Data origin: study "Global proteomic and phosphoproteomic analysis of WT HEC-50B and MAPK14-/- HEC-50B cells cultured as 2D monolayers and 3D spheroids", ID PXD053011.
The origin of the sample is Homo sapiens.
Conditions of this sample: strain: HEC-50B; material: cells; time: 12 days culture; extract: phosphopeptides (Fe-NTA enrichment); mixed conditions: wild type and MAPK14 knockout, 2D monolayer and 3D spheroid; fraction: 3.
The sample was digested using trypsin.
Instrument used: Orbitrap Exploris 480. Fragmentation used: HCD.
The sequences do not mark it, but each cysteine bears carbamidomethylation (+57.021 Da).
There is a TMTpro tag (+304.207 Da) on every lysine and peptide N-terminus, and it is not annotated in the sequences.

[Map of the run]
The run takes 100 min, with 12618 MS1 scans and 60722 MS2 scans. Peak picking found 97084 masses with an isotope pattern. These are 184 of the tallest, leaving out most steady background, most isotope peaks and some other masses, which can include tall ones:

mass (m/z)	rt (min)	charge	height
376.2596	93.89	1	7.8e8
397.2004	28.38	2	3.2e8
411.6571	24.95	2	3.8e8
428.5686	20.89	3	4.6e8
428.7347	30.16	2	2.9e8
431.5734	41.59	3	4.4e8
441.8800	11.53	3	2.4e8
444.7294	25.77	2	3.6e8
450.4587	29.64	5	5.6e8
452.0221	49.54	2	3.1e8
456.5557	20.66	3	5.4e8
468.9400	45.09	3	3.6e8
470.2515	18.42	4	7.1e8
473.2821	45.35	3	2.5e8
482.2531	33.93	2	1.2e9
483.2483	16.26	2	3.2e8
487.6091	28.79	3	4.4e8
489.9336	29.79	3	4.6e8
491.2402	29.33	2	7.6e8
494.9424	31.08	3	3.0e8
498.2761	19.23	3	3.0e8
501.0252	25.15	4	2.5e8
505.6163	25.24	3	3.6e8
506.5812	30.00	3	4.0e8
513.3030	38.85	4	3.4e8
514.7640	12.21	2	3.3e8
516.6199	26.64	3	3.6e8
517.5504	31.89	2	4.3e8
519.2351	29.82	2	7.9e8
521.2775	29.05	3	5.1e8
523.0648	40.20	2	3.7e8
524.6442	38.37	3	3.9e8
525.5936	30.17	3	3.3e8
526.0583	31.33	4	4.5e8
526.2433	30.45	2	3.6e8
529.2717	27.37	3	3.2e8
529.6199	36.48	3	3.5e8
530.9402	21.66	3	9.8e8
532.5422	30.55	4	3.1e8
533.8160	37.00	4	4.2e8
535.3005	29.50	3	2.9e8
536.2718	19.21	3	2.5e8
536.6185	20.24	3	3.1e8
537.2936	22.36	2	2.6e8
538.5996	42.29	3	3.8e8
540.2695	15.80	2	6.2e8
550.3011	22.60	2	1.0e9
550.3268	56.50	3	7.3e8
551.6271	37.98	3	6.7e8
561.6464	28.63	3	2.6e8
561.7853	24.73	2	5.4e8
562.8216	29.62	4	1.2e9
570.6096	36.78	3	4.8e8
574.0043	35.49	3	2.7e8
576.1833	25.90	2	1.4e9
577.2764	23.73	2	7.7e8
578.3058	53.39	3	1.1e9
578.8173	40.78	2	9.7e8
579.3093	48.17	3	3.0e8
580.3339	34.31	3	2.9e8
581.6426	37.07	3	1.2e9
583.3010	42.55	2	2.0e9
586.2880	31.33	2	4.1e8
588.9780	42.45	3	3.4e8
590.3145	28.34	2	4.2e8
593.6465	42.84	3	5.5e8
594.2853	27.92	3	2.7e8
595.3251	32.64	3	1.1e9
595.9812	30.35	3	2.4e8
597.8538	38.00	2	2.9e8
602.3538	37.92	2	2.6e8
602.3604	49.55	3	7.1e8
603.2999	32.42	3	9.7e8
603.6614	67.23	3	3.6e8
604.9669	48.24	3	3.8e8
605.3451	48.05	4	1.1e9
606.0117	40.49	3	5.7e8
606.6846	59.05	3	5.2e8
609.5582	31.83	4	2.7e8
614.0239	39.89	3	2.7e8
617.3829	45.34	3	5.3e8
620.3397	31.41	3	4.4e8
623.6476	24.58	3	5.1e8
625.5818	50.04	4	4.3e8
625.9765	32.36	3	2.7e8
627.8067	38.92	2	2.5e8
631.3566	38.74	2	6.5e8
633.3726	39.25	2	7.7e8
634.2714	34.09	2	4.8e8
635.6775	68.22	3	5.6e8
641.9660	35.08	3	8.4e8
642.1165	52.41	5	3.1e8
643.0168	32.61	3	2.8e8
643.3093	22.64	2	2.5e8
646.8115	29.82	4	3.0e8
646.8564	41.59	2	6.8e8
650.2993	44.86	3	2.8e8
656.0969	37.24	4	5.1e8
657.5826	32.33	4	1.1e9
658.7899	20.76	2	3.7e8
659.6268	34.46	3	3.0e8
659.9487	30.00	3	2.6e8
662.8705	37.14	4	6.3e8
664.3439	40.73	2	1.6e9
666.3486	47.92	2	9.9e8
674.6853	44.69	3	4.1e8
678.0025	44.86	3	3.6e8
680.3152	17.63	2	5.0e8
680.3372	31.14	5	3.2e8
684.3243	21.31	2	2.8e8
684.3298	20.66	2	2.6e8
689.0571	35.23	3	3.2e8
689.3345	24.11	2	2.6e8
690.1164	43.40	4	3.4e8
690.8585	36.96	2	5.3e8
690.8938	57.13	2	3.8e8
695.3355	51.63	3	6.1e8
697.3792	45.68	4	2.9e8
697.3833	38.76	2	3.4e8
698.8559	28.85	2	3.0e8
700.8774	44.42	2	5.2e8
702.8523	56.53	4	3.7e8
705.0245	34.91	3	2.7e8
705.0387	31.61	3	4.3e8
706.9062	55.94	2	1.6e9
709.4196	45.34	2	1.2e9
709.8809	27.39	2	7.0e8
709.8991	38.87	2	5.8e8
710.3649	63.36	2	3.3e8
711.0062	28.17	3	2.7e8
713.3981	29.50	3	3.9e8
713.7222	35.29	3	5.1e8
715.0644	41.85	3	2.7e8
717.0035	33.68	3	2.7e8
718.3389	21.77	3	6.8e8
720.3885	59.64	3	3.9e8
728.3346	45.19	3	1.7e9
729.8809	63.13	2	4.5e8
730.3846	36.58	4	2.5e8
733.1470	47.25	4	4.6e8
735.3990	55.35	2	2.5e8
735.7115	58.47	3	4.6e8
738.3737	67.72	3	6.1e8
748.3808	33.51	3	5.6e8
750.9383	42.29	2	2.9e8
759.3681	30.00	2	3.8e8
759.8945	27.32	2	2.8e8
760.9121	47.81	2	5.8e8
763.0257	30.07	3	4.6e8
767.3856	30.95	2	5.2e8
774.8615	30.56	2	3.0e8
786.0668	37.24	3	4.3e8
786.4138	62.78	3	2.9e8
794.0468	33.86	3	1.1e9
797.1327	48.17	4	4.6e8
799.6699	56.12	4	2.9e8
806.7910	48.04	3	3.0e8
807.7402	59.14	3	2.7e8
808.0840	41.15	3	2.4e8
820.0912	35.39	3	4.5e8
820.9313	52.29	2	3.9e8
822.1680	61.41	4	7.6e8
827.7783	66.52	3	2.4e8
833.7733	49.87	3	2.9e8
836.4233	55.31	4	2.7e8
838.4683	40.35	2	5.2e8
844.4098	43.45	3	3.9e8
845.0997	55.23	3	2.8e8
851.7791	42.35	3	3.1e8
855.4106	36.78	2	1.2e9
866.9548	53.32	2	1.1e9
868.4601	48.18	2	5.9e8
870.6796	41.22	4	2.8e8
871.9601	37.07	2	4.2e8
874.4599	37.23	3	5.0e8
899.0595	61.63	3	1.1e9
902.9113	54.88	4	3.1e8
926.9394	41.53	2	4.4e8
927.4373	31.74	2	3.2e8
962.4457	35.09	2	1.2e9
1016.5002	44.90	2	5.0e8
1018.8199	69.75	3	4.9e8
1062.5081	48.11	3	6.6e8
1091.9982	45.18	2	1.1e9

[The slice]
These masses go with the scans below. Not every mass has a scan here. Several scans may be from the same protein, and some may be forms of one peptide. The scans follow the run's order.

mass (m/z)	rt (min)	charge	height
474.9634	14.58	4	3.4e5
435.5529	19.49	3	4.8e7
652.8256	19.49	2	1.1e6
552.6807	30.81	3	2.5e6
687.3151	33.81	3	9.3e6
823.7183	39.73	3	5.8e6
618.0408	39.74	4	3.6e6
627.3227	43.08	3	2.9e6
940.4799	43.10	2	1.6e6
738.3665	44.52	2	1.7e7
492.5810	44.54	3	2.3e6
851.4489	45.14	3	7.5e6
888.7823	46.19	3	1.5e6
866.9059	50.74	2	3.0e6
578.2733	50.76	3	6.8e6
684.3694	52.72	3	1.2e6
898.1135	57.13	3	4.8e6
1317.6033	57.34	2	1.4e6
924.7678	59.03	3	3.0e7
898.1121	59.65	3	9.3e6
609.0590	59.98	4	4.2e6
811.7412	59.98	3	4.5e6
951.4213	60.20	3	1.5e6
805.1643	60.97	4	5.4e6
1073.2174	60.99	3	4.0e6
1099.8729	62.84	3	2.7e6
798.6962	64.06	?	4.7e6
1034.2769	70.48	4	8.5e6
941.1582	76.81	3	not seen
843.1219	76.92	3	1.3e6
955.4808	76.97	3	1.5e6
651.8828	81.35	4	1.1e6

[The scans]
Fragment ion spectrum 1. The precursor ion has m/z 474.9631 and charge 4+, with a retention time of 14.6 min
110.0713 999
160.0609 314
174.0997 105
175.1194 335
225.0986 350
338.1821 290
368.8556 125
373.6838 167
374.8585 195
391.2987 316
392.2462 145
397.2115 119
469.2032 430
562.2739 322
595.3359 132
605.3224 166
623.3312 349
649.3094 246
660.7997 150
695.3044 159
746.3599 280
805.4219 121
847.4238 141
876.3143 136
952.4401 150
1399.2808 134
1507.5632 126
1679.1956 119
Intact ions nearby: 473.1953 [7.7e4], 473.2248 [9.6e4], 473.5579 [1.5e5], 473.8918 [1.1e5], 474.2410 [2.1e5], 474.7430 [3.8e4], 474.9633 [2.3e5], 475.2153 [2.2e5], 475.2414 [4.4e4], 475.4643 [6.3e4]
Fragment annotation:
  175.1194 y1 +R
  338.1821 y2 +Y
  562.2739 y4 +SH
  649.3094 y5 +S
  746.3599 y6 +P
  373.6838 y6^2
  392.2462 b1 +S
  623.3312 b4 +SGS
  847.4238 b6 +HS
  952.4401 y8-H3PO4
  660.7997 y12-H3PO4^2
  605.3224 b4-H2O
  595.3359 a4
  225.0986 int SH
  110.0713 imm. H
Assignment: SSGSHSHS[Phospho]PSSHYR (99%)
Protein: Protein MTSS 1 (MTSS1, O43312)

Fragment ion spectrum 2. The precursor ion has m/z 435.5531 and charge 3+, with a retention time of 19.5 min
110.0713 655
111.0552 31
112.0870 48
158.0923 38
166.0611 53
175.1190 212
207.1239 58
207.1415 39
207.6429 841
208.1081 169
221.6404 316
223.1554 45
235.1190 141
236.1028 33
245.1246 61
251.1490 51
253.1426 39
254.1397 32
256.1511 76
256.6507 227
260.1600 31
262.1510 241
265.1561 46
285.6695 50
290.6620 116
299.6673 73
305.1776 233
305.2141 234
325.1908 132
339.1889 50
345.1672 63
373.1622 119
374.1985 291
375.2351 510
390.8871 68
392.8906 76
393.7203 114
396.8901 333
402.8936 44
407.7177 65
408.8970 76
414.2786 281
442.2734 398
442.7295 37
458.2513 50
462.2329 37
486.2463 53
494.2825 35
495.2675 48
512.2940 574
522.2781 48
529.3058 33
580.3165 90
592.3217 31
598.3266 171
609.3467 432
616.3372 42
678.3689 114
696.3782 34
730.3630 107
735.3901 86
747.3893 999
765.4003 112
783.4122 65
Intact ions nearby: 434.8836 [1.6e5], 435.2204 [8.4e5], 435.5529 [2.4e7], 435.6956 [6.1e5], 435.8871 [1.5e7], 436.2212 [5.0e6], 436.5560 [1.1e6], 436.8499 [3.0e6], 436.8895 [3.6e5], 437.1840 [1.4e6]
Fragment annotation:
  175.1190 y1 +R
  262.1510 y2 +S
  375.2351 y3 +I
  512.2940 y4 +H
  256.6507 y4^2
  609.3467 y5 +P
  305.1776 y5^2
  442.2734 b1 +H
  221.6404 b1^2
  529.3058 b2 +S
  265.1561 b2^2
  158.0923 y1-NH3
  245.1246 y2-NH3
  494.2825 y4-H2O
  495.2675 y4-NH3
  592.3217 y5-NH3
  678.3689 y6-H3PO4
  765.4003 y7-H3PO4
  256.1511 b2-H2O^2
  598.3266 b3-H3PO4
  299.6673 b3-H3PO4^2
  414.2786 a1
  402.8936 prec-H3PO4^3
  207.1239 int PH-CO
  223.1554 int HI-CO
  235.1190 int PH
  251.1490 int HI
  110.0713 imm. H
  112.0870 imm. R-NH3
  305.2141 intact tag
Assignment: HSS[Phospho]PHISR (95%); alternatively HS[Phospho]SPHISR (5%)
The site of the modification is ambiguous.
Protein: Cyclin-T2 (CCNT2, O60583)

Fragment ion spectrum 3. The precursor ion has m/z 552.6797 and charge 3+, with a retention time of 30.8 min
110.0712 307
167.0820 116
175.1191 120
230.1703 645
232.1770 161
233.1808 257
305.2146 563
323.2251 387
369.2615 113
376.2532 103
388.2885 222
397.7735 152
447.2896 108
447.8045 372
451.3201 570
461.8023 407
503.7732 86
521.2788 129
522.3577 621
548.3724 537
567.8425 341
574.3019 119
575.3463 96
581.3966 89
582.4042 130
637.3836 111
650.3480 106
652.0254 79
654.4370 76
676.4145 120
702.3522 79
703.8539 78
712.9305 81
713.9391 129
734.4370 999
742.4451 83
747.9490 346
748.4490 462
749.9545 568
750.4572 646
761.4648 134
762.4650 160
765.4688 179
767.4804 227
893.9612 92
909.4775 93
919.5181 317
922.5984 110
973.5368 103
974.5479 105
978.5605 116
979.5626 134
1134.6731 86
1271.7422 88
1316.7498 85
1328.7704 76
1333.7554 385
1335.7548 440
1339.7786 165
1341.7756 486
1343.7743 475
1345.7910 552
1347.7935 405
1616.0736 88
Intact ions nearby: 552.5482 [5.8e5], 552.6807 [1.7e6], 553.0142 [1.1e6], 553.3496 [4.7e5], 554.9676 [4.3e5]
Fragment annotation:
  451.3201 y1 +K
  522.3577 y2 +A
  637.3836 y3 +D
  734.4370 y4 +P
  919.5181 y6 +GQ
  369.2615 b1^2 +K
  397.7735 b2^2 +G
  922.5984 b3 +Q
  461.8023 b3^2
  1134.6731 b5 +PD
  567.8425 b5^2
  305.2146 intact tag
Assignment: KGQPDAK (99%)
Protein: Peptidyl-prolyl cis-trans isomerase FKBP3 (FKBP3, Q00688)

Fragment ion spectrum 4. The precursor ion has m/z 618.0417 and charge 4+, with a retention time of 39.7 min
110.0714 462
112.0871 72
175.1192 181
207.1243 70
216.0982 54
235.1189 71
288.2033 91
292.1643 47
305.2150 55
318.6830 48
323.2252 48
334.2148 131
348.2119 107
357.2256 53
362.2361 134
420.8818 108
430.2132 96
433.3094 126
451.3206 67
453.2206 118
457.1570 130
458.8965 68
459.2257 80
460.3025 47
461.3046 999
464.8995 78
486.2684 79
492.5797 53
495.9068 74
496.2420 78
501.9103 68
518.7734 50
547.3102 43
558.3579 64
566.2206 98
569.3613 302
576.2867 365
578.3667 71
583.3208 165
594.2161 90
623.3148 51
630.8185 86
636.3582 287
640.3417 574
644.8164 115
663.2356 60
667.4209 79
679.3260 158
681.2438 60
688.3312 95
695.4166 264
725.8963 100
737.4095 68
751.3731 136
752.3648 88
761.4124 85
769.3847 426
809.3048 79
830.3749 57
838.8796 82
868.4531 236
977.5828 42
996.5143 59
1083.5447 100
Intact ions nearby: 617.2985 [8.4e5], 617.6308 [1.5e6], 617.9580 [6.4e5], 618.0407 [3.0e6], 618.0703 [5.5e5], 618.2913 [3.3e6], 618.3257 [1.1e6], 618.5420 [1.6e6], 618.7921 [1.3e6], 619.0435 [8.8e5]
Fragment annotation:
  175.1192 y1 +R
  288.2033 y2 +L
  362.2361 b1 +G
  461.3046 b2 +V
  558.3579 b3 +P
  695.4166 b4 +H
  348.2119 b4^2
  518.7734 b7^2 +PED
  576.2867 b8^2 +D
  644.8164 b9^2 +H
  430.2132 b9^3
  688.3312 b10^2 +S
  459.2257 b10^3
  752.3648 b11^2 +Q
  501.9103 b11^3
  357.2256 y3-H3PO4
  486.2684 y4-H3PO4
  583.3208 y5-H3PO4
  292.1643 y5-H3PO4^2
  640.3417 y6-H3PO4
  769.3847 y7-H3PO4
  868.4531 y8-H3PO4
  996.5143 y9-H3PO4
  1083.5447 y10-H3PO4
  838.8796 y15-H3PO4^2
  679.3260 b10-H2O^2
  433.3094 a2
  667.4209 a4
  207.1243 int PH-CO
  216.0982 int SQ
  235.1189 int PH
  457.1570 int PEDD
  594.2161 int PEDDH
  681.2438 int PEDDHS
  110.0714 imm. H
  112.0871 imm. R-NH3
  305.2150 intact tag
Assignment: GVPHPEDDHSQVEGPES[Phospho]LR (99%)
Protein: Pyridoxal-dependent decarboxylase domain-containing protein 1 (PDXDC1, Q6P996)

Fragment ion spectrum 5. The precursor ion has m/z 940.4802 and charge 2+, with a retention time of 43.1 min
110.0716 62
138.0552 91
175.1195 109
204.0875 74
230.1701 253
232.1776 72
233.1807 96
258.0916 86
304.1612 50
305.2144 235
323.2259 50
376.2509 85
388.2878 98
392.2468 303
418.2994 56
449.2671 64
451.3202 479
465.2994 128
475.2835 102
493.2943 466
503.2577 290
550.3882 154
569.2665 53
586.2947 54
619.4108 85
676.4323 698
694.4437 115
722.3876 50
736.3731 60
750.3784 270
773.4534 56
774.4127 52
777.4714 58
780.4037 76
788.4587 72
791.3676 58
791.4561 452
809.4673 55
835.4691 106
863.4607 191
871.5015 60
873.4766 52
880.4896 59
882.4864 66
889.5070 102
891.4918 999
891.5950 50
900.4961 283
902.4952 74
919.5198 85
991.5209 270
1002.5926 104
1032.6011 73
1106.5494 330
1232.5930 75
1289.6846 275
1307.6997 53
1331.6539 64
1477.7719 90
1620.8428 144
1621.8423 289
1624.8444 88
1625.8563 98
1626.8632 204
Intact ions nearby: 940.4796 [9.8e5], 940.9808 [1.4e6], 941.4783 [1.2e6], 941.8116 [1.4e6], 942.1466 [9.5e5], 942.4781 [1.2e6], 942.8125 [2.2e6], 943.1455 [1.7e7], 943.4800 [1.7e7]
Fragment annotation:
  451.3202 y1 +K
  550.3882 y2 +V
  774.4127 y4 +GS[Phospho]
  392.2468 b1 +S
  493.2943 b2 +T
  750.3784 b4 +PC
  863.4607 b5 +I
  991.5209 b6 +Q
  619.4108 y3-H3PO4
  676.4323 y4-H3PO4
  475.2835 b2-H2O
  465.2994 a2
  722.3876 a4
  835.4691 a5
  305.2144 intact tag
Assignment: STPCIQNGS[Phospho]VK with an M+1 precursor (90%)

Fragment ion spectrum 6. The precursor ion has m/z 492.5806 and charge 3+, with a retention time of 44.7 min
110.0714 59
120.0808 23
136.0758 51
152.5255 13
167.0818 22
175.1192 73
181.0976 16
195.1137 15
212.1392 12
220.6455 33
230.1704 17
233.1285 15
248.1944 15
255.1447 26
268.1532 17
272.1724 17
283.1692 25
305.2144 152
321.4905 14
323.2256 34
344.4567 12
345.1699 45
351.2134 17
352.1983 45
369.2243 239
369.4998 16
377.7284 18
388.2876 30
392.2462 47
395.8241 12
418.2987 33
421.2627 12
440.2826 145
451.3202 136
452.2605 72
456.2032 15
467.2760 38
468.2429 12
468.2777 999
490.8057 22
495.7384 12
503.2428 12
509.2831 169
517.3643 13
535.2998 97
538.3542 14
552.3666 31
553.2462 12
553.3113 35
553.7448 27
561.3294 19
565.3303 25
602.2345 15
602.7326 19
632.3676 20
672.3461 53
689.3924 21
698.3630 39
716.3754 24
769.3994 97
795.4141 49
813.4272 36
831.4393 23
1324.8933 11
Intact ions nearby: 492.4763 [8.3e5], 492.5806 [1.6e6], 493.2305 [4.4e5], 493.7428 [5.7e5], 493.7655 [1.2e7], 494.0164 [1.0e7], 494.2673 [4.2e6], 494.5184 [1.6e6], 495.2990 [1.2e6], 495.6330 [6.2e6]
Fragment annotation:
  175.1192 y1 +R
  272.1724 y2 +P
  369.2243 y3 +P
  456.2032 y7^2
  468.2777 b1 +Y
  565.3303 b2 +P
  255.1447 y2-NH3
  351.2134 y3-H2O
  352.1983 y3-NH3
  452.2605 y4-H3PO4
  553.3113 y5-H3PO4
  716.3754 y6-H3PO4
  813.4272 y7-H3PO4
  440.2826 a1
  195.1137 int PP
  136.0758 imm. Y
  305.2144 intact tag
Assignment: YPPYTT[Phospho]PPR (95%)
Protein: Kinesin-like protein KIF1C (KIF1C, O43896)

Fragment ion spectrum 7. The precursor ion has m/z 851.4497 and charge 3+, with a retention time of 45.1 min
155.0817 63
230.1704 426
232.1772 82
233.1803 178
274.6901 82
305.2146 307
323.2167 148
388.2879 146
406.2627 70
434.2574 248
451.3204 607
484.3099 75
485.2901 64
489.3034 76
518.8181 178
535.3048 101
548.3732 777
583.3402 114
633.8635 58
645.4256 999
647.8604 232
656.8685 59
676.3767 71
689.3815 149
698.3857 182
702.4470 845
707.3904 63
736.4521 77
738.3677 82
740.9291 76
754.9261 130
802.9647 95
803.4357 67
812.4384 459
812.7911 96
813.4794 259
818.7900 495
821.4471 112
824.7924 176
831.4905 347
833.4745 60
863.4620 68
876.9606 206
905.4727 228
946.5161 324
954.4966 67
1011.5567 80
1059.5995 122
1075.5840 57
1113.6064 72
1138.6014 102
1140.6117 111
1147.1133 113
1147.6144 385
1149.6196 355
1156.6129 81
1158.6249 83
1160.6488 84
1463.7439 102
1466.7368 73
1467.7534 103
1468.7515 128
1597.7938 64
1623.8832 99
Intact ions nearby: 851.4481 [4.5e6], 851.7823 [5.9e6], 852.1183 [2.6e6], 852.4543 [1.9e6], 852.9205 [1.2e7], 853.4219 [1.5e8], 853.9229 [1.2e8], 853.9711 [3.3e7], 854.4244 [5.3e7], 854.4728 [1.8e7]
Fragment annotation:
  451.3204 y1 +K
  548.3732 y2 +P
  274.6901 y2^2
  645.4256 y3 +P
  323.2167 y3^2
  702.4470 y4 +G
  831.4905 y5 +E
  946.5161 y6 +D
  1059.5995 y7 +L
  1160.6488 y8 +T
  434.2574 b1 +E
  535.3048 b2 +T
  484.3099 b3^2 +K
  813.4794 y5-H2O
  518.8181 b4-H3PO4^2
  583.3402 b5-H3PO4^2
  647.8604 b6-H3PO4^2
  698.3857 b7-H3PO4^2
  738.3677 b7-H2O^2
  754.9261 b8-H3PO4^2
  1623.8832 b9-H3PO4
  812.4384 b9-H3PO4^2
  876.9606 b10-H3PO4^2
  905.4727 b11-H3PO4^2
  406.2627 a1
  818.7900 prec-H3PO4^3
  155.0817 int GP
  305.2146 intact tag
Assignment: ETKS[Phospho]EETLDEGPPK (99%)
Protein: Peptidyl-prolyl cis-trans isomerase FKBP3 (FKBP3, Q00688)

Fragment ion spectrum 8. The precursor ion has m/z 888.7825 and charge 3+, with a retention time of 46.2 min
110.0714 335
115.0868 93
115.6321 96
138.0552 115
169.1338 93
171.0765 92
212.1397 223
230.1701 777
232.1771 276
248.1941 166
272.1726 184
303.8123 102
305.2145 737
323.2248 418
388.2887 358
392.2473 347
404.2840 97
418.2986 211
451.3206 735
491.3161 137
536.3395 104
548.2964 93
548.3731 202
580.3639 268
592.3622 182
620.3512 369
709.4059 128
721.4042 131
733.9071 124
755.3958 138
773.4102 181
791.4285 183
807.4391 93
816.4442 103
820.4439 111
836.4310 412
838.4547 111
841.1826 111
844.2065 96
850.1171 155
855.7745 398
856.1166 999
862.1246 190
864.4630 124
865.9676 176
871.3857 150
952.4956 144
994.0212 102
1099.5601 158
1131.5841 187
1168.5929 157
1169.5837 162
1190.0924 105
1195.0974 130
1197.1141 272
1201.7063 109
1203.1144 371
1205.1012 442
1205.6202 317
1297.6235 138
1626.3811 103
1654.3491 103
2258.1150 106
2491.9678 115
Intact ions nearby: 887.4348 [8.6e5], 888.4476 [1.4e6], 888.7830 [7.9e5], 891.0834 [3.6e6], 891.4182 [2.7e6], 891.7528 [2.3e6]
Fragment annotation:
  451.3206 y1 +K
  580.3639 y2 +E
  709.4059 y3 +E
  838.4547 y4 +E
  952.4956 y5 +N
  1099.5601 y6 +F
  392.2473 b1 +S
  491.3161 b2 +V
  592.3622 b3 +T
  721.4042 b4 +E
  836.4310 b5 +D
  820.4439 y4-H2O
  1168.5929 y7-H3PO4
  1297.6235 y8-H3PO4
  733.9071 b8-H3PO4^2
  807.4391 b9-H3PO4^2
  864.4630 b10-H3PO4^2
  305.2145 intact tag
Assignment: SVTEDKES[Phospho]FNEEEK with an M+1 precursor (99%)
Protein: Protein FAM161A (FAM161A, Q3B820)

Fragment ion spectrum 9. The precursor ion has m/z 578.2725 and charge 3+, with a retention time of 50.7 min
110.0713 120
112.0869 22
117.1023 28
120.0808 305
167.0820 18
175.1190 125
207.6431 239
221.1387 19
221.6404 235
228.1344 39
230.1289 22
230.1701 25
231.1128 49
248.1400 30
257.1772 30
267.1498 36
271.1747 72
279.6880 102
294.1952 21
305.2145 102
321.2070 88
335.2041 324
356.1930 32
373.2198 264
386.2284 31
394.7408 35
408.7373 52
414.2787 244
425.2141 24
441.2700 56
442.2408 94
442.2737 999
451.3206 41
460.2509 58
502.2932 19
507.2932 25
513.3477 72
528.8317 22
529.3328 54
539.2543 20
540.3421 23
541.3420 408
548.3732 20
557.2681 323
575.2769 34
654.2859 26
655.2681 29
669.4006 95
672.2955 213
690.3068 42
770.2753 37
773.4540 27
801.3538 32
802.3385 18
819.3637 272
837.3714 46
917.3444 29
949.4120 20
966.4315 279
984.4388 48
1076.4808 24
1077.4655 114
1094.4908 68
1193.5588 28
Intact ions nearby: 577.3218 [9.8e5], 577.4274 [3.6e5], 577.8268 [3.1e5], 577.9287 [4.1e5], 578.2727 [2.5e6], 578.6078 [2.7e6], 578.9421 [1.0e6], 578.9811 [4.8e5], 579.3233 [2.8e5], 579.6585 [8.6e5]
Fragment annotation:
  175.1190 y1 +R
  373.2198 y3 +PT
  770.2753 y6 +DDS[Phospho]
  917.3444 y7 +F
  442.2737 b1 +H
  221.6404 b1^2
  541.3420 b2 +V
  271.1747 b2^2
  669.4006 b3 +Q
  335.2041 b3^2
  408.7373 b4^2 +F
  356.1930 y3-NH3
  442.2408 y4-H3PO4
  557.2681 y5-H3PO4
  672.2955 y6-H3PO4
  819.3637 y7-H3PO4
  966.4315 y8-H3PO4
  1094.4908 y9-H3PO4
  1193.5588 y10-H3PO4
  414.2787 a1
  513.3477 a2
  228.1344 int VQ
  110.0713 imm. H
  112.0869 imm. R-NH3
  120.0808 imm. F
  305.2145 intact tag
Assignment: HVQFFDDS[Phospho]PTR (99%)
Protein: DNA mismatch repair protein Msh6 (MSH6, P52701)

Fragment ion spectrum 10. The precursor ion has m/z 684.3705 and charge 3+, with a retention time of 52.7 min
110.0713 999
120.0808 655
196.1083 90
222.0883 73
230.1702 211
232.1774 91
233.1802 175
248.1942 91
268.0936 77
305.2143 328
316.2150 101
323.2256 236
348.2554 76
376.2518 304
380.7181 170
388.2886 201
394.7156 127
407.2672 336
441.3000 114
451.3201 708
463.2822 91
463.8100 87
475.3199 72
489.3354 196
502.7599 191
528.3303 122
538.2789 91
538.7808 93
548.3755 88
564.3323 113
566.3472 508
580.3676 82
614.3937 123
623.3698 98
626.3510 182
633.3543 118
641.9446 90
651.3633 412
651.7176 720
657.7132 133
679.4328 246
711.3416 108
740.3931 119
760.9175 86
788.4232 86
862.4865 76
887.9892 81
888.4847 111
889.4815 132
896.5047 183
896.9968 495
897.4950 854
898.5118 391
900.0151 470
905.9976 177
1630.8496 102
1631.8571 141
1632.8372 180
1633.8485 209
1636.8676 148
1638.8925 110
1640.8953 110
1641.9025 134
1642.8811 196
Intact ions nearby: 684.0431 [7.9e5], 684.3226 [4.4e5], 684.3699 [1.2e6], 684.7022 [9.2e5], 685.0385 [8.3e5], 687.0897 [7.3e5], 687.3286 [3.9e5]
Fragment annotation:
  451.3201 y1 +K
  580.3676 y2 +E
  740.3931 y3 +C
  376.2518 b1 +A
  475.3199 b2 +V
  316.2150 b3^2 +R
  614.3937 b3-NH3
  407.2672 b5-H3PO4^2
  463.8100 b6-H3PO4^2
  528.3303 b7-H3PO4^2
  348.2554 a1
  305.2143 intact tag
Assignment: AVRIS[Phospho]IESACEK (99%)
Protein: Mediator of RNA polymerase II transcription subunit 17 (MED17, Q9NVC6)

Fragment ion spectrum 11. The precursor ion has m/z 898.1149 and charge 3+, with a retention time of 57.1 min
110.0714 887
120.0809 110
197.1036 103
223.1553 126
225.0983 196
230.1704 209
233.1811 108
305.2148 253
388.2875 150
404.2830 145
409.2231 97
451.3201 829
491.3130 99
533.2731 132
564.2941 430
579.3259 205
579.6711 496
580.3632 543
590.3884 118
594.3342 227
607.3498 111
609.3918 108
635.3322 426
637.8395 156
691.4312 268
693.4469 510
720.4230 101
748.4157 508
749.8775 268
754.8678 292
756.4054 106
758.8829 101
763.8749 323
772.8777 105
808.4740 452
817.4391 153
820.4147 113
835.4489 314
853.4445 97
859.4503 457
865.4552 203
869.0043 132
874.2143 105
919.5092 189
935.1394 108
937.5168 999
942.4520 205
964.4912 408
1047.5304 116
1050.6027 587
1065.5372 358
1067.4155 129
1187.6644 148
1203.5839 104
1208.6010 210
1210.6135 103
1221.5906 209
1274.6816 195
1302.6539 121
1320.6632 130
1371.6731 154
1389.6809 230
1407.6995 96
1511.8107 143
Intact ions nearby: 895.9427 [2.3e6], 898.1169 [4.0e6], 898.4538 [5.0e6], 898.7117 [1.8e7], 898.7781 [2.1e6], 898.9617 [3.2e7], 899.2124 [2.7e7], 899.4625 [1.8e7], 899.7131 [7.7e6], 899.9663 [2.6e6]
Fragment annotation:
  451.3201 y1 +K
  580.3632 y2 +E
  693.4469 y3 +L
  808.4740 y4 +D
  937.5168 y5 +E
  1050.6027 y6 +I
  1187.6644 y7 +H
  594.3342 y7^2
  1274.6816 y8 +S
  564.2941 b3 +GSD
  635.3322 b4 +A
  748.4157 b5 +L
  835.4489 b6 +S
  964.4912 b7 +E
  1065.5372 b8 +T
  919.5092 y5-H2O
  817.4391 b6-H2O
  1047.5304 b8-H2O
  1221.5906 b10-H3PO4
  1320.6632 b11-H3PO4
  1407.6995 b12-H3PO4
  772.8777 b13-H3PO4^2
  720.4230 a5
  865.4552 prec-H3PO4^3
  197.1036 int SH-CO
  225.0983 int SH
  110.0714 imm. H
  305.2148 intact tag
Assignment: GSDALSETSS[Phospho]VSHIEDLEK (80%); alternatively GSDALSETS[Phospho]SVSHIEDLEK (15%)
The site of the modification is ambiguous.
Protein: Pyridoxal-dependent decarboxylase domain-containing protein 1 (PDXDC1, Q6P996)

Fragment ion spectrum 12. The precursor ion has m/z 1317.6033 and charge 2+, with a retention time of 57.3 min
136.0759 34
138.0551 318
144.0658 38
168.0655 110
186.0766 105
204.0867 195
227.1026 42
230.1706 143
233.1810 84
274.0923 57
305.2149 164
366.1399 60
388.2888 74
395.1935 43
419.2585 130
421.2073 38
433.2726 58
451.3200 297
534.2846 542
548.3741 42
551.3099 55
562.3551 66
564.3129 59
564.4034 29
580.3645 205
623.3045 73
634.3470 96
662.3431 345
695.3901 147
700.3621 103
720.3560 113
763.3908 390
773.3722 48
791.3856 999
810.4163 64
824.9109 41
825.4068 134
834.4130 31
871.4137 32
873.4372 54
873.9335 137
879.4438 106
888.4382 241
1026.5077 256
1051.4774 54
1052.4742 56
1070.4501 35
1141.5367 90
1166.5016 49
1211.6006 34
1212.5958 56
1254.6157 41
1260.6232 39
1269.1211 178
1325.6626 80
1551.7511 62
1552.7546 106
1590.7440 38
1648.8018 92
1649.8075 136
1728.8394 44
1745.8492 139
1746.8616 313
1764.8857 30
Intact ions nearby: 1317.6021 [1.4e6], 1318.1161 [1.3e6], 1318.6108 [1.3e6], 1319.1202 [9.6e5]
Fragment annotation:
  451.3200 y1 +K
  580.3645 y2 +E
  695.3901 y3 +D
  810.4163 y4 +D
  419.2585 b1 +N
  534.2846 b2 +D
  662.3431 b3 +Q
  791.3856 b4 +E
  888.4382 b5 +P
  562.3551 y2-H2O
  879.4438 y5-H3PO4
  1026.5077 y6-H3PO4
  1141.5367 y7-H3PO4
  1254.6157 y8-H3PO4
  1325.6626 y9-H3PO4
  1551.7511 y11-H3PO4
  1648.8018 y12-H3PO4
  824.9109 y12-H3PO4^2
  1745.8492 y13-H3PO4
  873.4372 y13-H3PO4^2
  773.3722 b4-H2O
  871.4137 b5-NH3
  634.3470 a3
  763.3908 a4
  227.1026 int EP
  395.1935 int PPEA
  421.2073 int EPPP
  623.3045 int PPEALD
  305.2149 intact tag
  1552.7546 y11-H3PO4 isotope
  1649.8075 y12-H3PO4 isotope
Assignment: NDQEPPPEALDFS[Phospho]DDEK (90%)
Protein: H/ACA ribonucleoprotein complex non-core subunit NAF1 (NAF1, Q96HR8)

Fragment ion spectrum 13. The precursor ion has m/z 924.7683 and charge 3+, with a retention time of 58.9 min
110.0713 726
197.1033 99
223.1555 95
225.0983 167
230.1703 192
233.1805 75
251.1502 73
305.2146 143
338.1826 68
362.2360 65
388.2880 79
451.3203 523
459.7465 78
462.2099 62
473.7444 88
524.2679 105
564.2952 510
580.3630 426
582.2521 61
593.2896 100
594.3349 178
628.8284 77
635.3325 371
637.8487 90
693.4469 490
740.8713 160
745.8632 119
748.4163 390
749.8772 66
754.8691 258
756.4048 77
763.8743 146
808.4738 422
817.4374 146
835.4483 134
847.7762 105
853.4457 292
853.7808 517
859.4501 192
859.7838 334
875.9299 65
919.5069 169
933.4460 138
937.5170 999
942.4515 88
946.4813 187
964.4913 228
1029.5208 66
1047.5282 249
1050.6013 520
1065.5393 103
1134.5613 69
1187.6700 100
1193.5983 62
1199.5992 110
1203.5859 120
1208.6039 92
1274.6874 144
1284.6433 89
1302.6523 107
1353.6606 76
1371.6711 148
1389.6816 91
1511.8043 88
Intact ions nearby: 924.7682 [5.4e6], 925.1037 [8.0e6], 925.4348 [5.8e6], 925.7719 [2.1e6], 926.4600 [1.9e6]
Fragment annotation:
  451.3203 y1 +K
  580.3630 y2 +E
  693.4469 y3 +L
  808.4738 y4 +D
  937.5170 y5 +E
  1050.6013 y6 +I
  1187.6700 y7 +H
  594.3349 y7^2
  1274.6874 y8 +S
  637.8487 y8^2
  362.2360 b1 +G
  564.2952 b3 +SD
  635.3325 b4 +A
  748.4163 b5 +L
  835.4483 b6 +S
  964.4913 b7 +E
  1065.5393 b8 +T
  919.5069 y5-H2O
  817.4374 b6-H2O
  946.4813 b7-H2O
  1047.5282 b8-H2O
  1134.5613 b9-H3PO4
  197.1033 int SH-CO
  223.1555 int HI-CO
  225.0983 int SH
  251.1502 int HI
  338.1826 int SHI
  110.0713 imm. H
  305.2146 intact tag
Assignment: GSDALSETS[Phospho]S[Phospho]VSHIEDLEK (80%); alternatively GSDALSET[Phospho]SS[Phospho]VSHIEDLEK (15%)
The site of the modification is ambiguous.
Protein: Pyridoxal-dependent decarboxylase domain-containing protein 1 (PDXDC1, Q6P996)

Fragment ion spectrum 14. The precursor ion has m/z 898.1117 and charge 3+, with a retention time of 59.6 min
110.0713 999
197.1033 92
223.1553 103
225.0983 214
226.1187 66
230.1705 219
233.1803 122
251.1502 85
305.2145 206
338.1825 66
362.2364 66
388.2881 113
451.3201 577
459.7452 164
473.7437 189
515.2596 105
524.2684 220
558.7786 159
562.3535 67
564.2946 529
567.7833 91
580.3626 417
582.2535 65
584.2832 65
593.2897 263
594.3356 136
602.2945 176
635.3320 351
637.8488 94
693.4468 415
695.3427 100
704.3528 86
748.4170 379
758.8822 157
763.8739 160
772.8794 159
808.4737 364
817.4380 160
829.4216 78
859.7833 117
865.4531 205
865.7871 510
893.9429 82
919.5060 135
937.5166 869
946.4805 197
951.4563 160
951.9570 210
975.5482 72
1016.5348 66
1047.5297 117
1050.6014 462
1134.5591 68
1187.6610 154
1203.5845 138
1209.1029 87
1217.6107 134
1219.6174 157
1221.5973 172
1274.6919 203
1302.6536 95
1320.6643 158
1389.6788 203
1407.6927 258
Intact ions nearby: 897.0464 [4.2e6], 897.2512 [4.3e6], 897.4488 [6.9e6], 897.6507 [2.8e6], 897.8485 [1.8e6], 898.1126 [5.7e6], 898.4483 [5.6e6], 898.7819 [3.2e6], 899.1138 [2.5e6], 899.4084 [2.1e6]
Fragment annotation:
  451.3201 y1 +K
  580.3626 y2 +E
  693.4468 y3 +L
  808.4737 y4 +D
  937.5166 y5 +E
  1050.6014 y6 +I
  1187.6610 y7 +H
  594.3356 y7^2
  1274.6919 y8 +S
  637.8488 y8^2
  362.2364 b1 +G
  564.2946 b3 +SD
  635.3320 b4 +A
  748.4170 b5 +L
  562.3535 y2-H2O
  919.5060 y5-H2O
  817.4380 b6-H3PO4
  946.4805 b7-H3PO4
  1047.5297 b8-H3PO4
  1134.5591 b9-H3PO4
  1221.5973 b10-H3PO4
  1320.6643 b11-H3PO4
  1407.6927 b12-H3PO4
  772.8794 b13-H3PO4^2
  829.4216 b14-H3PO4^2
  893.9429 b15-H3PO4^2
  951.4563 b16-H3PO4^2
  865.4531 prec-H3PO4^3
  197.1033 int SH-CO
  223.1553 int HI-CO
  225.0983 int SH
  251.1502 int HI
  338.1825 int SHI
  110.0713 imm. H
  305.2145 intact tag
  865.7871 prec-H3PO4^3 isotope
  951.9570 b16-H3PO4^2 isotope
Assignment: GSDALS[Phospho]ETSSVSHIEDLEK (95%)
Protein: Pyridoxal-dependent decarboxylase domain-containing protein 1 (PDXDC1, Q6P996)

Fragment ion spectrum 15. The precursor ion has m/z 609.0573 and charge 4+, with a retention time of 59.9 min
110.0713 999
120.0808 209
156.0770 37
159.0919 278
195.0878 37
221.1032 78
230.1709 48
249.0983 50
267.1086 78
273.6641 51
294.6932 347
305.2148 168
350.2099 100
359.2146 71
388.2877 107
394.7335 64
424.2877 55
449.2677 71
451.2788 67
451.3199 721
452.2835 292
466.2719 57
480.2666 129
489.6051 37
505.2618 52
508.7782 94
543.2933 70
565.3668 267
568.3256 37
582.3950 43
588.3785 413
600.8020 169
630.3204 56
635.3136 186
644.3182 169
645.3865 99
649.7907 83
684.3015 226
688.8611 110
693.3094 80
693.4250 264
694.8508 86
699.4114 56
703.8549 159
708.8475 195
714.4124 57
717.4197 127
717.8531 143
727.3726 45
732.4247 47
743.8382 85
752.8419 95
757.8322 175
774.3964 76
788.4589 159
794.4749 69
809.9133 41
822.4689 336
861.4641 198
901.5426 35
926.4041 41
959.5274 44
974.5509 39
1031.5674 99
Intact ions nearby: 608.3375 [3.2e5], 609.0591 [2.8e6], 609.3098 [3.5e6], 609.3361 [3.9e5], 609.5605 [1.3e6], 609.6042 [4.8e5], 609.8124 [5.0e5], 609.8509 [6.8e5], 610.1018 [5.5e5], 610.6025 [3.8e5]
Fragment annotation:
  451.3199 y1 +K
  588.3785 y2 +H
  294.6932 y2^2
  717.4197 y3 +E
  359.2146 y3^2
  788.4589 y4 +A
  394.7335 y4^2
  901.5426 y5 +L
  451.2788 y5^2
  350.2099 y6^3 +F
  568.3256 y7^2 +S
  452.2835 b1 +F
  565.3668 b2 +L
  693.4250 b3 +Q
  822.4689 b4 +E
  959.5274 b5 +H
  480.2666 b5^2
  508.7782 b6^2 +G
  649.7907 b8^2 +S[Phospho]D
  693.3094 b9^2 +S
  699.4114 y3-H2O
  688.8611 y10-H3PO4^2
  543.2933 b7-H3PO4^2
  600.8020 b8-H3PO4^2
  644.3182 b9-H3PO4^2
  684.3015 b9-H2O^2
  717.8531 b10-H3PO4^2
  757.8322 b10-H2O^2
  774.3964 b11-H3PO4^2
  809.9133 b12-H3PO4^2
  424.2877 a1
  794.4749 a4
  195.0878 int HG
  249.0983 int EH-H2O
  267.1086 int EH
  110.0713 imm. H
  120.0808 imm. F
  305.2148 intact tag
Assignment: FLQEHGS[Phospho]DSFLAEHK (99%)
Protein: Peptidyl-prolyl cis-trans isomerase FKBP3 (FKBP3, Q00688)

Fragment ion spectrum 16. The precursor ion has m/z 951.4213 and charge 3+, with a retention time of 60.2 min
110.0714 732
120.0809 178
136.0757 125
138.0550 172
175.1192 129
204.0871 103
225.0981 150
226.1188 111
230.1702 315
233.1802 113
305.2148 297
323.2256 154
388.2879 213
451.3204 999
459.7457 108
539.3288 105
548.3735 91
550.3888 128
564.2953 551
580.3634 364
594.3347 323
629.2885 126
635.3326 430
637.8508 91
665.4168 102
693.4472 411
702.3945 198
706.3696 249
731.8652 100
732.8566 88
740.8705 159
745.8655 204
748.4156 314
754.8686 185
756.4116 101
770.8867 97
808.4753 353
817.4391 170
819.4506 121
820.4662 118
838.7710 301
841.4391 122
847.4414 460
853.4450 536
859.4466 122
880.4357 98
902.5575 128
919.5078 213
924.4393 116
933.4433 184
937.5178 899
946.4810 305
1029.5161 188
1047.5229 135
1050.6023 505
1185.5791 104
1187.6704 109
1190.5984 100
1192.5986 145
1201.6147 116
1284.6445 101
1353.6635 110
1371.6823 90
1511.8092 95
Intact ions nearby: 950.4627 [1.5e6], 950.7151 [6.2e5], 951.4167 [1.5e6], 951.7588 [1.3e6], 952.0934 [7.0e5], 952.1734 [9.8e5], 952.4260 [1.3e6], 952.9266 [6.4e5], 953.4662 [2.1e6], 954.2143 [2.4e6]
Compared with scan 14, the neutral mass is about 159.93 Da heavier. Shared peaks include scan 14's y2, y3, y4, y5, y6, y7, y7^2 and y8^2.
Fragment annotation:
  451.3204 y1 +K
  580.3634 y2 +E
  693.4472 y3 +L
  808.4753 y4 +D
  937.5178 y5 +E
  1050.6023 y6 +I
  1187.6704 y7 +H
  594.3347 y7^2
  637.8508 y8^2 +S
  770.8867 y10^2 +S[Phospho]V
  564.2953 b3 +GSD
  635.3326 b4 +A
  748.4156 b5 +L
  919.5078 y5-H2O
  817.4391 b6-H3PO4
  946.4810 b7-H3PO4
  1047.5229 b8-H3PO4
  225.0981 int SH
  110.0714 imm. H
  305.2148 intact tag
Assignment: GSDALS[Phospho]ETS[Phospho]S[Phospho]VSHIEDLEK (75%); alternatively GSDALS[Phospho]ET[Phospho]SS[Phospho]VSHIEDLEK (10%); alternatively GSDALSET[Phospho]S[Phospho]S[Phospho]VSHIEDLEK (5%)
The site of the modification is ambiguous.
Protein: Pyridoxal-dependent decarboxylase domain-containing protein 1 (PDXDC1, Q6P996)

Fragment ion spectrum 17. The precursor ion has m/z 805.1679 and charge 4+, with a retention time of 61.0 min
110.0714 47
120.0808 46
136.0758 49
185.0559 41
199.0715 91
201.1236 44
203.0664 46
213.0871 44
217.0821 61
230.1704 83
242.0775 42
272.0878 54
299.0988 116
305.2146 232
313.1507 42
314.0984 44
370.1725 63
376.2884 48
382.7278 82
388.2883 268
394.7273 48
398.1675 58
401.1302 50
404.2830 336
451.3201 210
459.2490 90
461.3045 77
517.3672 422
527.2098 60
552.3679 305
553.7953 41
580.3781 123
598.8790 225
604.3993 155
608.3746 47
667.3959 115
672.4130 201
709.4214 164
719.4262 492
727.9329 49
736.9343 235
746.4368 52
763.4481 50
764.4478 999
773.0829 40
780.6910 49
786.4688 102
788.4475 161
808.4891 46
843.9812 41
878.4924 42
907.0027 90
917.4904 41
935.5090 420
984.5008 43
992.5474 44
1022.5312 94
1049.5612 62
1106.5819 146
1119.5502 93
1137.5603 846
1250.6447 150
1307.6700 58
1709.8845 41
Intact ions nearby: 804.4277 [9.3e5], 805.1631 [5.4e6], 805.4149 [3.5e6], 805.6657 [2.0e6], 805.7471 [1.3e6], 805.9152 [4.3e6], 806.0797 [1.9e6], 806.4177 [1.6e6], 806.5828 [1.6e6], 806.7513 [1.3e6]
Fragment annotation:
  451.3201 y1 +K
  552.3679 y2 +T
  667.3959 y3 +D
  764.4478 y4 +P
  382.7278 y4^2
  598.8790 y5^2 +K
  672.4130 y6^2 +F
  736.9343 y7^2 +E
  786.4688 y8^2 +V
  843.9812 y9^2 +D
  984.5008 y12^2 +GGS[Phospho]
  404.2830 b1 +V
  517.3672 b2 +I
  604.3993 b3 +S
  719.4262 b4 +D
  935.5090 b6 +SE
  1022.5312 b7 +S
  1137.5603 b8 +D
  1250.6447 b9 +I
  1307.6700 b10 +G
  746.4368 y4-H2O
  727.9329 y7-H2O^2
  878.4924 y10-H3PO4^2
  907.0027 y11-H3PO4^2
  1049.5612 y14-H3PO4^2
  788.4475 b5-H2O
  917.4904 b6-H2O
  1119.5502 b8-H2O
  376.2884 a1
  185.0559 int SD-H2O
  199.0715 int SE-H2O
  201.1236 int IS
  203.0664 int SD
  213.0871 int PD
  217.0821 int SE
  580.3781 int FK
  709.4214 int EFK
  808.4891 int VEFK
  120.0808 imm. F
  305.2146 intact tag
Assignment: VISDSESDIGGS[Phospho]DVEFKPDTK (99%)
Protein: DNA mismatch repair protein Msh6 (MSH6, P52701)

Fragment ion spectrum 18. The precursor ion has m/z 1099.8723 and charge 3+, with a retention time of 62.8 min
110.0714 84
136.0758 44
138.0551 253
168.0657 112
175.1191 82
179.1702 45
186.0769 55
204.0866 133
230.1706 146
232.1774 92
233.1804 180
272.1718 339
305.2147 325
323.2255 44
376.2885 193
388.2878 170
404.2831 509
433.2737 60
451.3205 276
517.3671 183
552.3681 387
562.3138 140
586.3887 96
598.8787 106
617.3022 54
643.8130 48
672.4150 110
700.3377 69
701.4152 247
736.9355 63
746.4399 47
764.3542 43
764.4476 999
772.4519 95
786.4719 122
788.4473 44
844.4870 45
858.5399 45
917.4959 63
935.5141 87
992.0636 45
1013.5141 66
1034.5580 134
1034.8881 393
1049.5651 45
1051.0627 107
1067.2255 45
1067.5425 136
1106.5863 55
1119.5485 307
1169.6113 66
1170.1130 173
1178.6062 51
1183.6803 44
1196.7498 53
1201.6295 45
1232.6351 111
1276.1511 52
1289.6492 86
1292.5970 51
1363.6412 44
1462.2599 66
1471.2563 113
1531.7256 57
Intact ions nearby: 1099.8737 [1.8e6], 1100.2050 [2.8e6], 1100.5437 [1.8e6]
Compared with scan 17, this peptide measures about 79.95 Da heavier. The peaks in common include scan 17's b2, y1, y2, y4, y5^2, y6^2, y7^2 and y8^2.
Fragment annotation:
  451.3205 y1 +K
  552.3681 y2 +T
  764.4476 y4 +PD
  1196.7498 y5 +K
  598.8787 y5^2
  672.4150 y6^2 +F
  736.9355 y7^2 +E
  786.4719 y8^2 +V
  404.2831 b1 +V
  517.3671 b2 +I
  746.4399 y4-H2O
  935.5141 y12-H3PO4^2
  992.0636 y13-H3PO4^2
  1049.5651 y14-H3PO4^2
  586.3887 b3-H3PO4
  701.4152 b4-H3PO4
  788.4473 b5-H3PO4
  917.4959 b6-H3PO4
  1119.5485 b8-H3PO4
  1232.6351 b9-H3PO4
  1289.6492 b10-H3PO4
  376.2885 a1
  305.2147 intact tag
Assignment: VIS[Phospho]DSESDIGGS[Phospho]DVEFKPDTK (75%); alternatively VISDS[Phospho]ESDIGGS[Phospho]DVEFKPDTK (20%)
The site of the modification is ambiguous.
Protein: DNA mismatch repair protein Msh6 (MSH6, P52701)

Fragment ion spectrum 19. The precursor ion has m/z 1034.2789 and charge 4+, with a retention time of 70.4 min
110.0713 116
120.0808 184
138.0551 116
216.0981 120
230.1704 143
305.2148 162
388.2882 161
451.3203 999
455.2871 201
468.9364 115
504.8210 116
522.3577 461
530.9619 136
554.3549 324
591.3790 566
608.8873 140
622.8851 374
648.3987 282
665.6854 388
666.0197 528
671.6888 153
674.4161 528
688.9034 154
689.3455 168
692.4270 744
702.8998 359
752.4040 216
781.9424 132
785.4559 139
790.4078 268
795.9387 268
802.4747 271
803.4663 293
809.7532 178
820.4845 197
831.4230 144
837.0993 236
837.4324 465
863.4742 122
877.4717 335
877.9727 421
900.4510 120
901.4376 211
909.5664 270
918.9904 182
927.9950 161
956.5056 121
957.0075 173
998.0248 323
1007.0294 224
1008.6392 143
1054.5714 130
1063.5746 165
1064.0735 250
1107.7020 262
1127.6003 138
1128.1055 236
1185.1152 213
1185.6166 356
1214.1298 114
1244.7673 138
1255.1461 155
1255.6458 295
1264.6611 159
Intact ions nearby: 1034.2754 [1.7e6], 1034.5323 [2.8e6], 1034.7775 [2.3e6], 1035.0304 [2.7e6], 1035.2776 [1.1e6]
Fragment annotation:
  451.3203 y1 +K
  522.3577 y2 +A
  790.4078 y4 +TS[Phospho]
  909.5664 b3 +KGD
  455.2871 b3^2
  1008.6392 b4 +V
  504.8210 b4^2
  1107.7020 b5 +V
  554.3549 b5^2
  1244.7673 b6 +H
  622.8851 b6^2
  702.8998 b7^2 +C
  468.9364 b7^3
  795.9387 b8^2 +W
  530.9619 b8^3
  877.4717 b9^2 +Y
  927.9950 b10^2 +T
  956.5056 b11^2 +G
  1007.0294 b12^2 +T
  671.6888 b12^3
  1063.5746 b13^2 +L
  1127.6003 b14^2 +Q
  1185.1152 b15^2 +D
  591.3790 y3-H3PO4
  692.4270 y4-H3PO4
  820.4845 y5-H3PO4
  900.4510 y5-H2O
  901.4376 y5-NH3
  918.9904 b10-H2O^2
  998.0248 b12-H2O^2
  1054.5714 b13-H2O^2
  1255.1461 b17-H2O^2
  1255.6458 b17-NH3^2
  216.0981 int TN
  110.0713 imm. H
  120.0808 imm. F
  305.2148 intact tag
  877.9727 b9^2 isotope
  957.0075 b11^2 isotope
  1064.0735 b13^2 isotope
  1128.1055 b14^2 isotope
  1185.6166 b15^2 isotope
Assignment: KGDVVHCWYTGTLQDGTVFDTNIQTS[Phospho]AK (99%)
Protein: Peptidyl-prolyl cis-trans isomerase FKBP3 (FKBP3, Q00688)

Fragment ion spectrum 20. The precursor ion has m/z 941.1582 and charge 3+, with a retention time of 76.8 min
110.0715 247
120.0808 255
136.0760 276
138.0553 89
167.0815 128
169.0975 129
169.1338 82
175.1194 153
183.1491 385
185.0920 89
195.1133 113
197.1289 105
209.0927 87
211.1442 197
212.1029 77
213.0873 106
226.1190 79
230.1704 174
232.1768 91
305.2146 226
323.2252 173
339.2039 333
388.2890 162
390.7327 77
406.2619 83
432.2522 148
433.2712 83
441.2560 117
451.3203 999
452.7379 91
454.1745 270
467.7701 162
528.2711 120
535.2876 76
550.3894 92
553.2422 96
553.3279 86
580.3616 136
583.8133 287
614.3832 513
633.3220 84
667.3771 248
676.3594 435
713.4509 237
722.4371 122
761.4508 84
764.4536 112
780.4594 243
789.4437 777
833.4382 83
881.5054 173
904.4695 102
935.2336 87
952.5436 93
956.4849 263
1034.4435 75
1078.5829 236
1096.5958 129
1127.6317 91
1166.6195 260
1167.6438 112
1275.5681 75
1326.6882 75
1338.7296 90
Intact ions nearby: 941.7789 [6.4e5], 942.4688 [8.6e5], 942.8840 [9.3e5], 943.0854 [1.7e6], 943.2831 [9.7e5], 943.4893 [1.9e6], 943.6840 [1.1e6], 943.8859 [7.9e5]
Fragment annotation:
  451.3203 y1 +K
  614.3832 y2 +Y
  713.4509 y3 +V
  956.4849 y4 +Y[Phospho]
  535.2876 y5^2 +I
  1166.6195 y6 +P
  583.8133 y6^2
  406.2619 b1 +T
  553.3279 b2 +F
  667.3771 b3 +N
  780.4594 b4 +L
  881.5054 b5 +T
  952.5436 b6 +A
  1096.5958 b8 +GS
  1338.7296 b10 +LE
  1078.5829 b8-H2O
  454.1745 int PIY[Phospho]
  553.2422 int PIY[Phospho]V
  120.0808 imm. F
  136.0760 imm. Y
  305.2146 intact tag
Assignment: TFNLTAGSLESTEPIY[Phospho]VYK (99%)
Protein: Pyridoxal-dependent decarboxylase domain-containing protein 1 (PDXDC1, Q6P996)

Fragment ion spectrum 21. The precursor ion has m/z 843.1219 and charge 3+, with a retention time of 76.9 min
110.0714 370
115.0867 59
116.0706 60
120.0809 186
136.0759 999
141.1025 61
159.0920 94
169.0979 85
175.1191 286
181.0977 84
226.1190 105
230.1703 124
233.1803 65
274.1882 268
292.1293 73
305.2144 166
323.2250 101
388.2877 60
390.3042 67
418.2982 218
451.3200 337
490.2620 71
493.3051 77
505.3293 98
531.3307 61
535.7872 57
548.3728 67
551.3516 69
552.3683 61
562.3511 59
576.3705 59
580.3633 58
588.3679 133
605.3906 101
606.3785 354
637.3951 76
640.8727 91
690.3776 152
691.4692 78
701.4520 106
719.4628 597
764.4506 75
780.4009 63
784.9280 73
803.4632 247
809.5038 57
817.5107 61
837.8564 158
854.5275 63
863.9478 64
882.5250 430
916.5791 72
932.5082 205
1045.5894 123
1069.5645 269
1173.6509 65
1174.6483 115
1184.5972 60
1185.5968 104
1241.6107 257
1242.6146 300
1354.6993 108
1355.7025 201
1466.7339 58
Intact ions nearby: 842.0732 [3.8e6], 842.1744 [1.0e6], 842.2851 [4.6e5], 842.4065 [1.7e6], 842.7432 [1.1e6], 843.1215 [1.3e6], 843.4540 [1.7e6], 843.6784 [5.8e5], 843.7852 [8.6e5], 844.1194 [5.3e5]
Fragment annotation:
  175.1191 y1 +R
  274.1882 y2 +V
  490.2620 y4 +SE
  690.3776 y6 +SL
  803.4632 y7 +L
  932.5082 y8 +E
  1069.5645 y9 +H
  1184.5972 y10 +D
  1241.6107 y11 +G
  1354.6993 y12 +L
  418.2982 b1 +I
  505.3293 b2 +S
  606.3785 b3 +T
  719.4628 b4 +L
  882.5250 b5 +Y
  1045.5894 b6 +Y
  1173.6509 b7 +Q
  588.3679 b3-H2O
  701.4520 b4-H2O
  390.3042 a1
  691.4692 a4
  854.5275 a5
  292.1293 int YQ
  110.0714 imm. H
  136.0759 imm. Y
  305.2144 intact tag
  1242.6146 y11 isotope
Assignment: ISTLYYQLGDHELSLSEVR (99%)
Protein: DnaJ homolog subfamily C member 3 (DNAJC3, Q13217)

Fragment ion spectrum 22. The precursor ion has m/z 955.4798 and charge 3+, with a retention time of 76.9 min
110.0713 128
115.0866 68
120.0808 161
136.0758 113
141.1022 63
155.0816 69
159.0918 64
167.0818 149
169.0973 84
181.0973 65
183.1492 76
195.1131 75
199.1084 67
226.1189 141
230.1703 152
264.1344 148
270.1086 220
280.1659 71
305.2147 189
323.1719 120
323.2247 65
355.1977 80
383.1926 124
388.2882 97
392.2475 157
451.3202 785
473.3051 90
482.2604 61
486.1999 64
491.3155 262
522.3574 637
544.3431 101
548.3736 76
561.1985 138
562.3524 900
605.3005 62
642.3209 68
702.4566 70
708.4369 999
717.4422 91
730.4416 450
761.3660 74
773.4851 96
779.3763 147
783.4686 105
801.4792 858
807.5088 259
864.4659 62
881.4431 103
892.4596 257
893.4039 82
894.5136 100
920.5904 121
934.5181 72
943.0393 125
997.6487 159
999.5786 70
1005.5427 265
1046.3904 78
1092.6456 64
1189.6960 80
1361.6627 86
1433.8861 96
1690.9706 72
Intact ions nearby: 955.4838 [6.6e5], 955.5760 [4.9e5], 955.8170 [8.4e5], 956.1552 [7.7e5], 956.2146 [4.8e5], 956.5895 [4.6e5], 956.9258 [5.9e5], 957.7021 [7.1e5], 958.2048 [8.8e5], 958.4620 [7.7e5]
Fragment annotation:
  451.3202 y1 +K
  522.3574 y2 +A
  708.4369 y3 +W
  807.5088 y4 +V
  920.5904 y5 +L
  1092.6456 y7 +GD
  1189.6960 y8 +P
  392.2475 b1 +S
  491.3155 b2 +V
  562.3524 b3 +A
  730.4416 b5 +PA
  801.4792 b6 +A
  999.5786 b8 +PT
  1361.6627 b11 +SCD
  473.3051 b2-H2O
  544.3431 b3-H2O
  783.4686 b6-H2O
  773.4851 a6
  141.1022 int AP-CO
  155.0816 int PG
  169.0973 int AP
  181.0973 int PT-H2O
  199.1084 int PT
  270.1086 int PGD
  383.1926 int PGDL
  482.2604 int PGDLV
  561.1985 int PTSCD
  120.0808 imm. F
  159.0918 imm. W
  305.2147 intact tag
Assignment: SVAPAAPTSCDFS[Phospho]PGDLVWAK (95%); alternatively SVAPAAPTS[Phospho]CDFSPGDLVWAK (5%)
The site of the modification is ambiguous.
Protein: DNA mismatch repair protein Msh6 (MSH6, P52701)

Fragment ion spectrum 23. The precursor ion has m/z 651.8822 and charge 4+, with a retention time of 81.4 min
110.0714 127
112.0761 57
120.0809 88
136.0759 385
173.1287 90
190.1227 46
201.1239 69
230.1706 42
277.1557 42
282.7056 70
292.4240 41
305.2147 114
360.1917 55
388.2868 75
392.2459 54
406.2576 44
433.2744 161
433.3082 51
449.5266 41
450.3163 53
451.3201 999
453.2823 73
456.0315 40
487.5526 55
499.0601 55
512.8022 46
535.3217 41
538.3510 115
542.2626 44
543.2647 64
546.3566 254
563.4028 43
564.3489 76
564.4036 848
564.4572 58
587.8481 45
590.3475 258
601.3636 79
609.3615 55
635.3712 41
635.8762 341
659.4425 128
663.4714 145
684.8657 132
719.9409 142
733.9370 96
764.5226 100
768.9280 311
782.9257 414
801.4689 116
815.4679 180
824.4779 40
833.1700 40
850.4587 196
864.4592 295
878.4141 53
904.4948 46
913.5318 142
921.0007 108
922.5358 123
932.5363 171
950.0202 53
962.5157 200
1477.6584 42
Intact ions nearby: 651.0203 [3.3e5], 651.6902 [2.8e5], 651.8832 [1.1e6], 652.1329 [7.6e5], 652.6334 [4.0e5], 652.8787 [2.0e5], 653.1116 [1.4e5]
Fragment annotation:
  451.3201 y1 +K
  564.4036 y2 +L
  282.7056 y2^2
  663.4714 y3 +V
  764.5226 y4 +T
  433.2744 b1 +Q
  546.3566 b2 +I
  659.4425 b3 +L
  932.5363 b6 +SAD
  601.3636 b8^2 +LR
  684.8657 b9^2 +S[Phospho]
  782.9257 b11^2 +PV
  864.4592 b12^2 +Y
  921.0007 b13^2 +L
  433.3082 y1-H2O
  635.8762 b9-H3PO4^2
  733.9370 b11-H3PO4^2
  815.4679 b12-H3PO4^2
  922.5358 b14-H3PO4^2
  962.5157 b14-H2O^2
  173.1287 int LS-CO
  201.1239 int LS
  277.1557 int YL
  360.1917 int PVY
  136.0759 imm. Y
  305.2147 intact tag
Assignment: QILSADLRS[Phospho]PVYLTVLK (99%)
Protein: Puromycin-sensitive aminopeptidase (NPEPPS, P55786)

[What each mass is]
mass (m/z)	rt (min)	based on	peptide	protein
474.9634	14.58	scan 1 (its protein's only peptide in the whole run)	SSGSHSHS[Phospho]PSSHYR	MTSS1 (rests on one peptide)
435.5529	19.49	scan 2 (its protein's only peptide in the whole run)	HSS[Phospho]PHISR (site uncertain)	CCNT2 (rests on one peptide)
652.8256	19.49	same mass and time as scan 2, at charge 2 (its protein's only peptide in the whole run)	HSS[Phospho]PHISR (site uncertain)	CCNT2 (rests on one peptide)
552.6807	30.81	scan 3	KGQPDAK	FKBP3
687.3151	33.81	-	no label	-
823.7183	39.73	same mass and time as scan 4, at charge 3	GVPHPEDDHSQVEGPES[Phospho]LR	PDXDC1
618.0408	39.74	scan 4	GVPHPEDDHSQVEGPES[Phospho]LR	PDXDC1
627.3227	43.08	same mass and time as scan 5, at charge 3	STPCIQNGS[Phospho]VK with an M+1 precursor	-
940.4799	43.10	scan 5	STPCIQNGS[Phospho]VK with an M+1 precursor	-
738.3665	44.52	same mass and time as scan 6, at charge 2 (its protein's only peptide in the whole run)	YPPYTT[Phospho]PPR	KIF1C (rests on one peptide)
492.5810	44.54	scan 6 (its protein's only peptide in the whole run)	YPPYTT[Phospho]PPR	KIF1C (rests on one peptide)
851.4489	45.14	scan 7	ETKS[Phospho]EETLDEGPPK	FKBP3
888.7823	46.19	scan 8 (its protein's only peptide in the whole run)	SVTEDKES[Phospho]FNEEEK with an M+1 precursor	FAM161A (rests on one peptide)
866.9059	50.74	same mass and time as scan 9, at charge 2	HVQFFDDS[Phospho]PTR	MSH6
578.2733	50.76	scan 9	HVQFFDDS[Phospho]PTR	MSH6
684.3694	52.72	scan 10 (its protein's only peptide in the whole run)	AVRIS[Phospho]IESACEK	MED17 (rests on one peptide)
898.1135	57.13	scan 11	GSDALSETSS[Phospho]VSHIEDLEK (site uncertain)	PDXDC1
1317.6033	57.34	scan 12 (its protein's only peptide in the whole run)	NDQEPPPEALDFS[Phospho]DDEK	NAF1 (rests on one peptide)
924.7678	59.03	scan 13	GSDALSETS[Phospho]S[Phospho]VSHIEDLEK (site uncertain)	PDXDC1
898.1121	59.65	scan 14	GSDALS[Phospho]ETSSVSHIEDLEK	PDXDC1
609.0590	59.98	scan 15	FLQEHGS[Phospho]DSFLAEHK	FKBP3
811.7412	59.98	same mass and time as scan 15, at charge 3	FLQEHGS[Phospho]DSFLAEHK	FKBP3
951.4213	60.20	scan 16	GSDALS[Phospho]ETS[Phospho]S[Phospho]VSHIEDLEK (site uncertain)	PDXDC1
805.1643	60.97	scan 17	VISDSESDIGGS[Phospho]DVEFKPDTK	MSH6
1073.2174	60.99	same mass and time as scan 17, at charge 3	VISDSESDIGGS[Phospho]DVEFKPDTK	MSH6
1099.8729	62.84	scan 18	VIS[Phospho]DSESDIGGS[Phospho]DVEFKPDTK (site uncertain)	MSH6
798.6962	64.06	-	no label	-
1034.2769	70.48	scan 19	KGDVVHCWYTGTLQDGTVFDTNIQTS[Phospho]AK	FKBP3
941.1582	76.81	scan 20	TFNLTAGSLESTEPIY[Phospho]VYK	PDXDC1
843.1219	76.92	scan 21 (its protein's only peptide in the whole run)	ISTLYYQLGDHELSLSEVR	DNAJC3 (rests on one peptide)
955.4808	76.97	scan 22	SVAPAAPTSCDFS[Phospho]PGDLVWAK (site uncertain)	MSH6
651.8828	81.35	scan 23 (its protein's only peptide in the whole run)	QILSADLRS[Phospho]PVYLTVLK	NPEPPS (rests on one peptide)

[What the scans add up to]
- Scans 3, 7, 15 and 19: 4 peptides of Peptidyl-prolyl cis-trans isomerase FKBP3 (FKBP3, Q00688). These scans cover residues 28-42, 97-110, 127-154 and 201-207 of its 224 residues.
- Scans 4, 11, 13, 14, 16 and 20: 3 peptides of Pyridoxal-dependent decarboxylase domain-containing protein 1 (PDXDC1, Q6P996). These scans cover residues 662-680, 713-731 and 770-788 of its 788 residues.
- Scans 9, 17, 18 and 22: 3 peptides of DNA mismatch repair protein Msh6 (MSH6, P52701). These scans cover residues 79-99, 130-140 and 250-270 of its 1360 residues.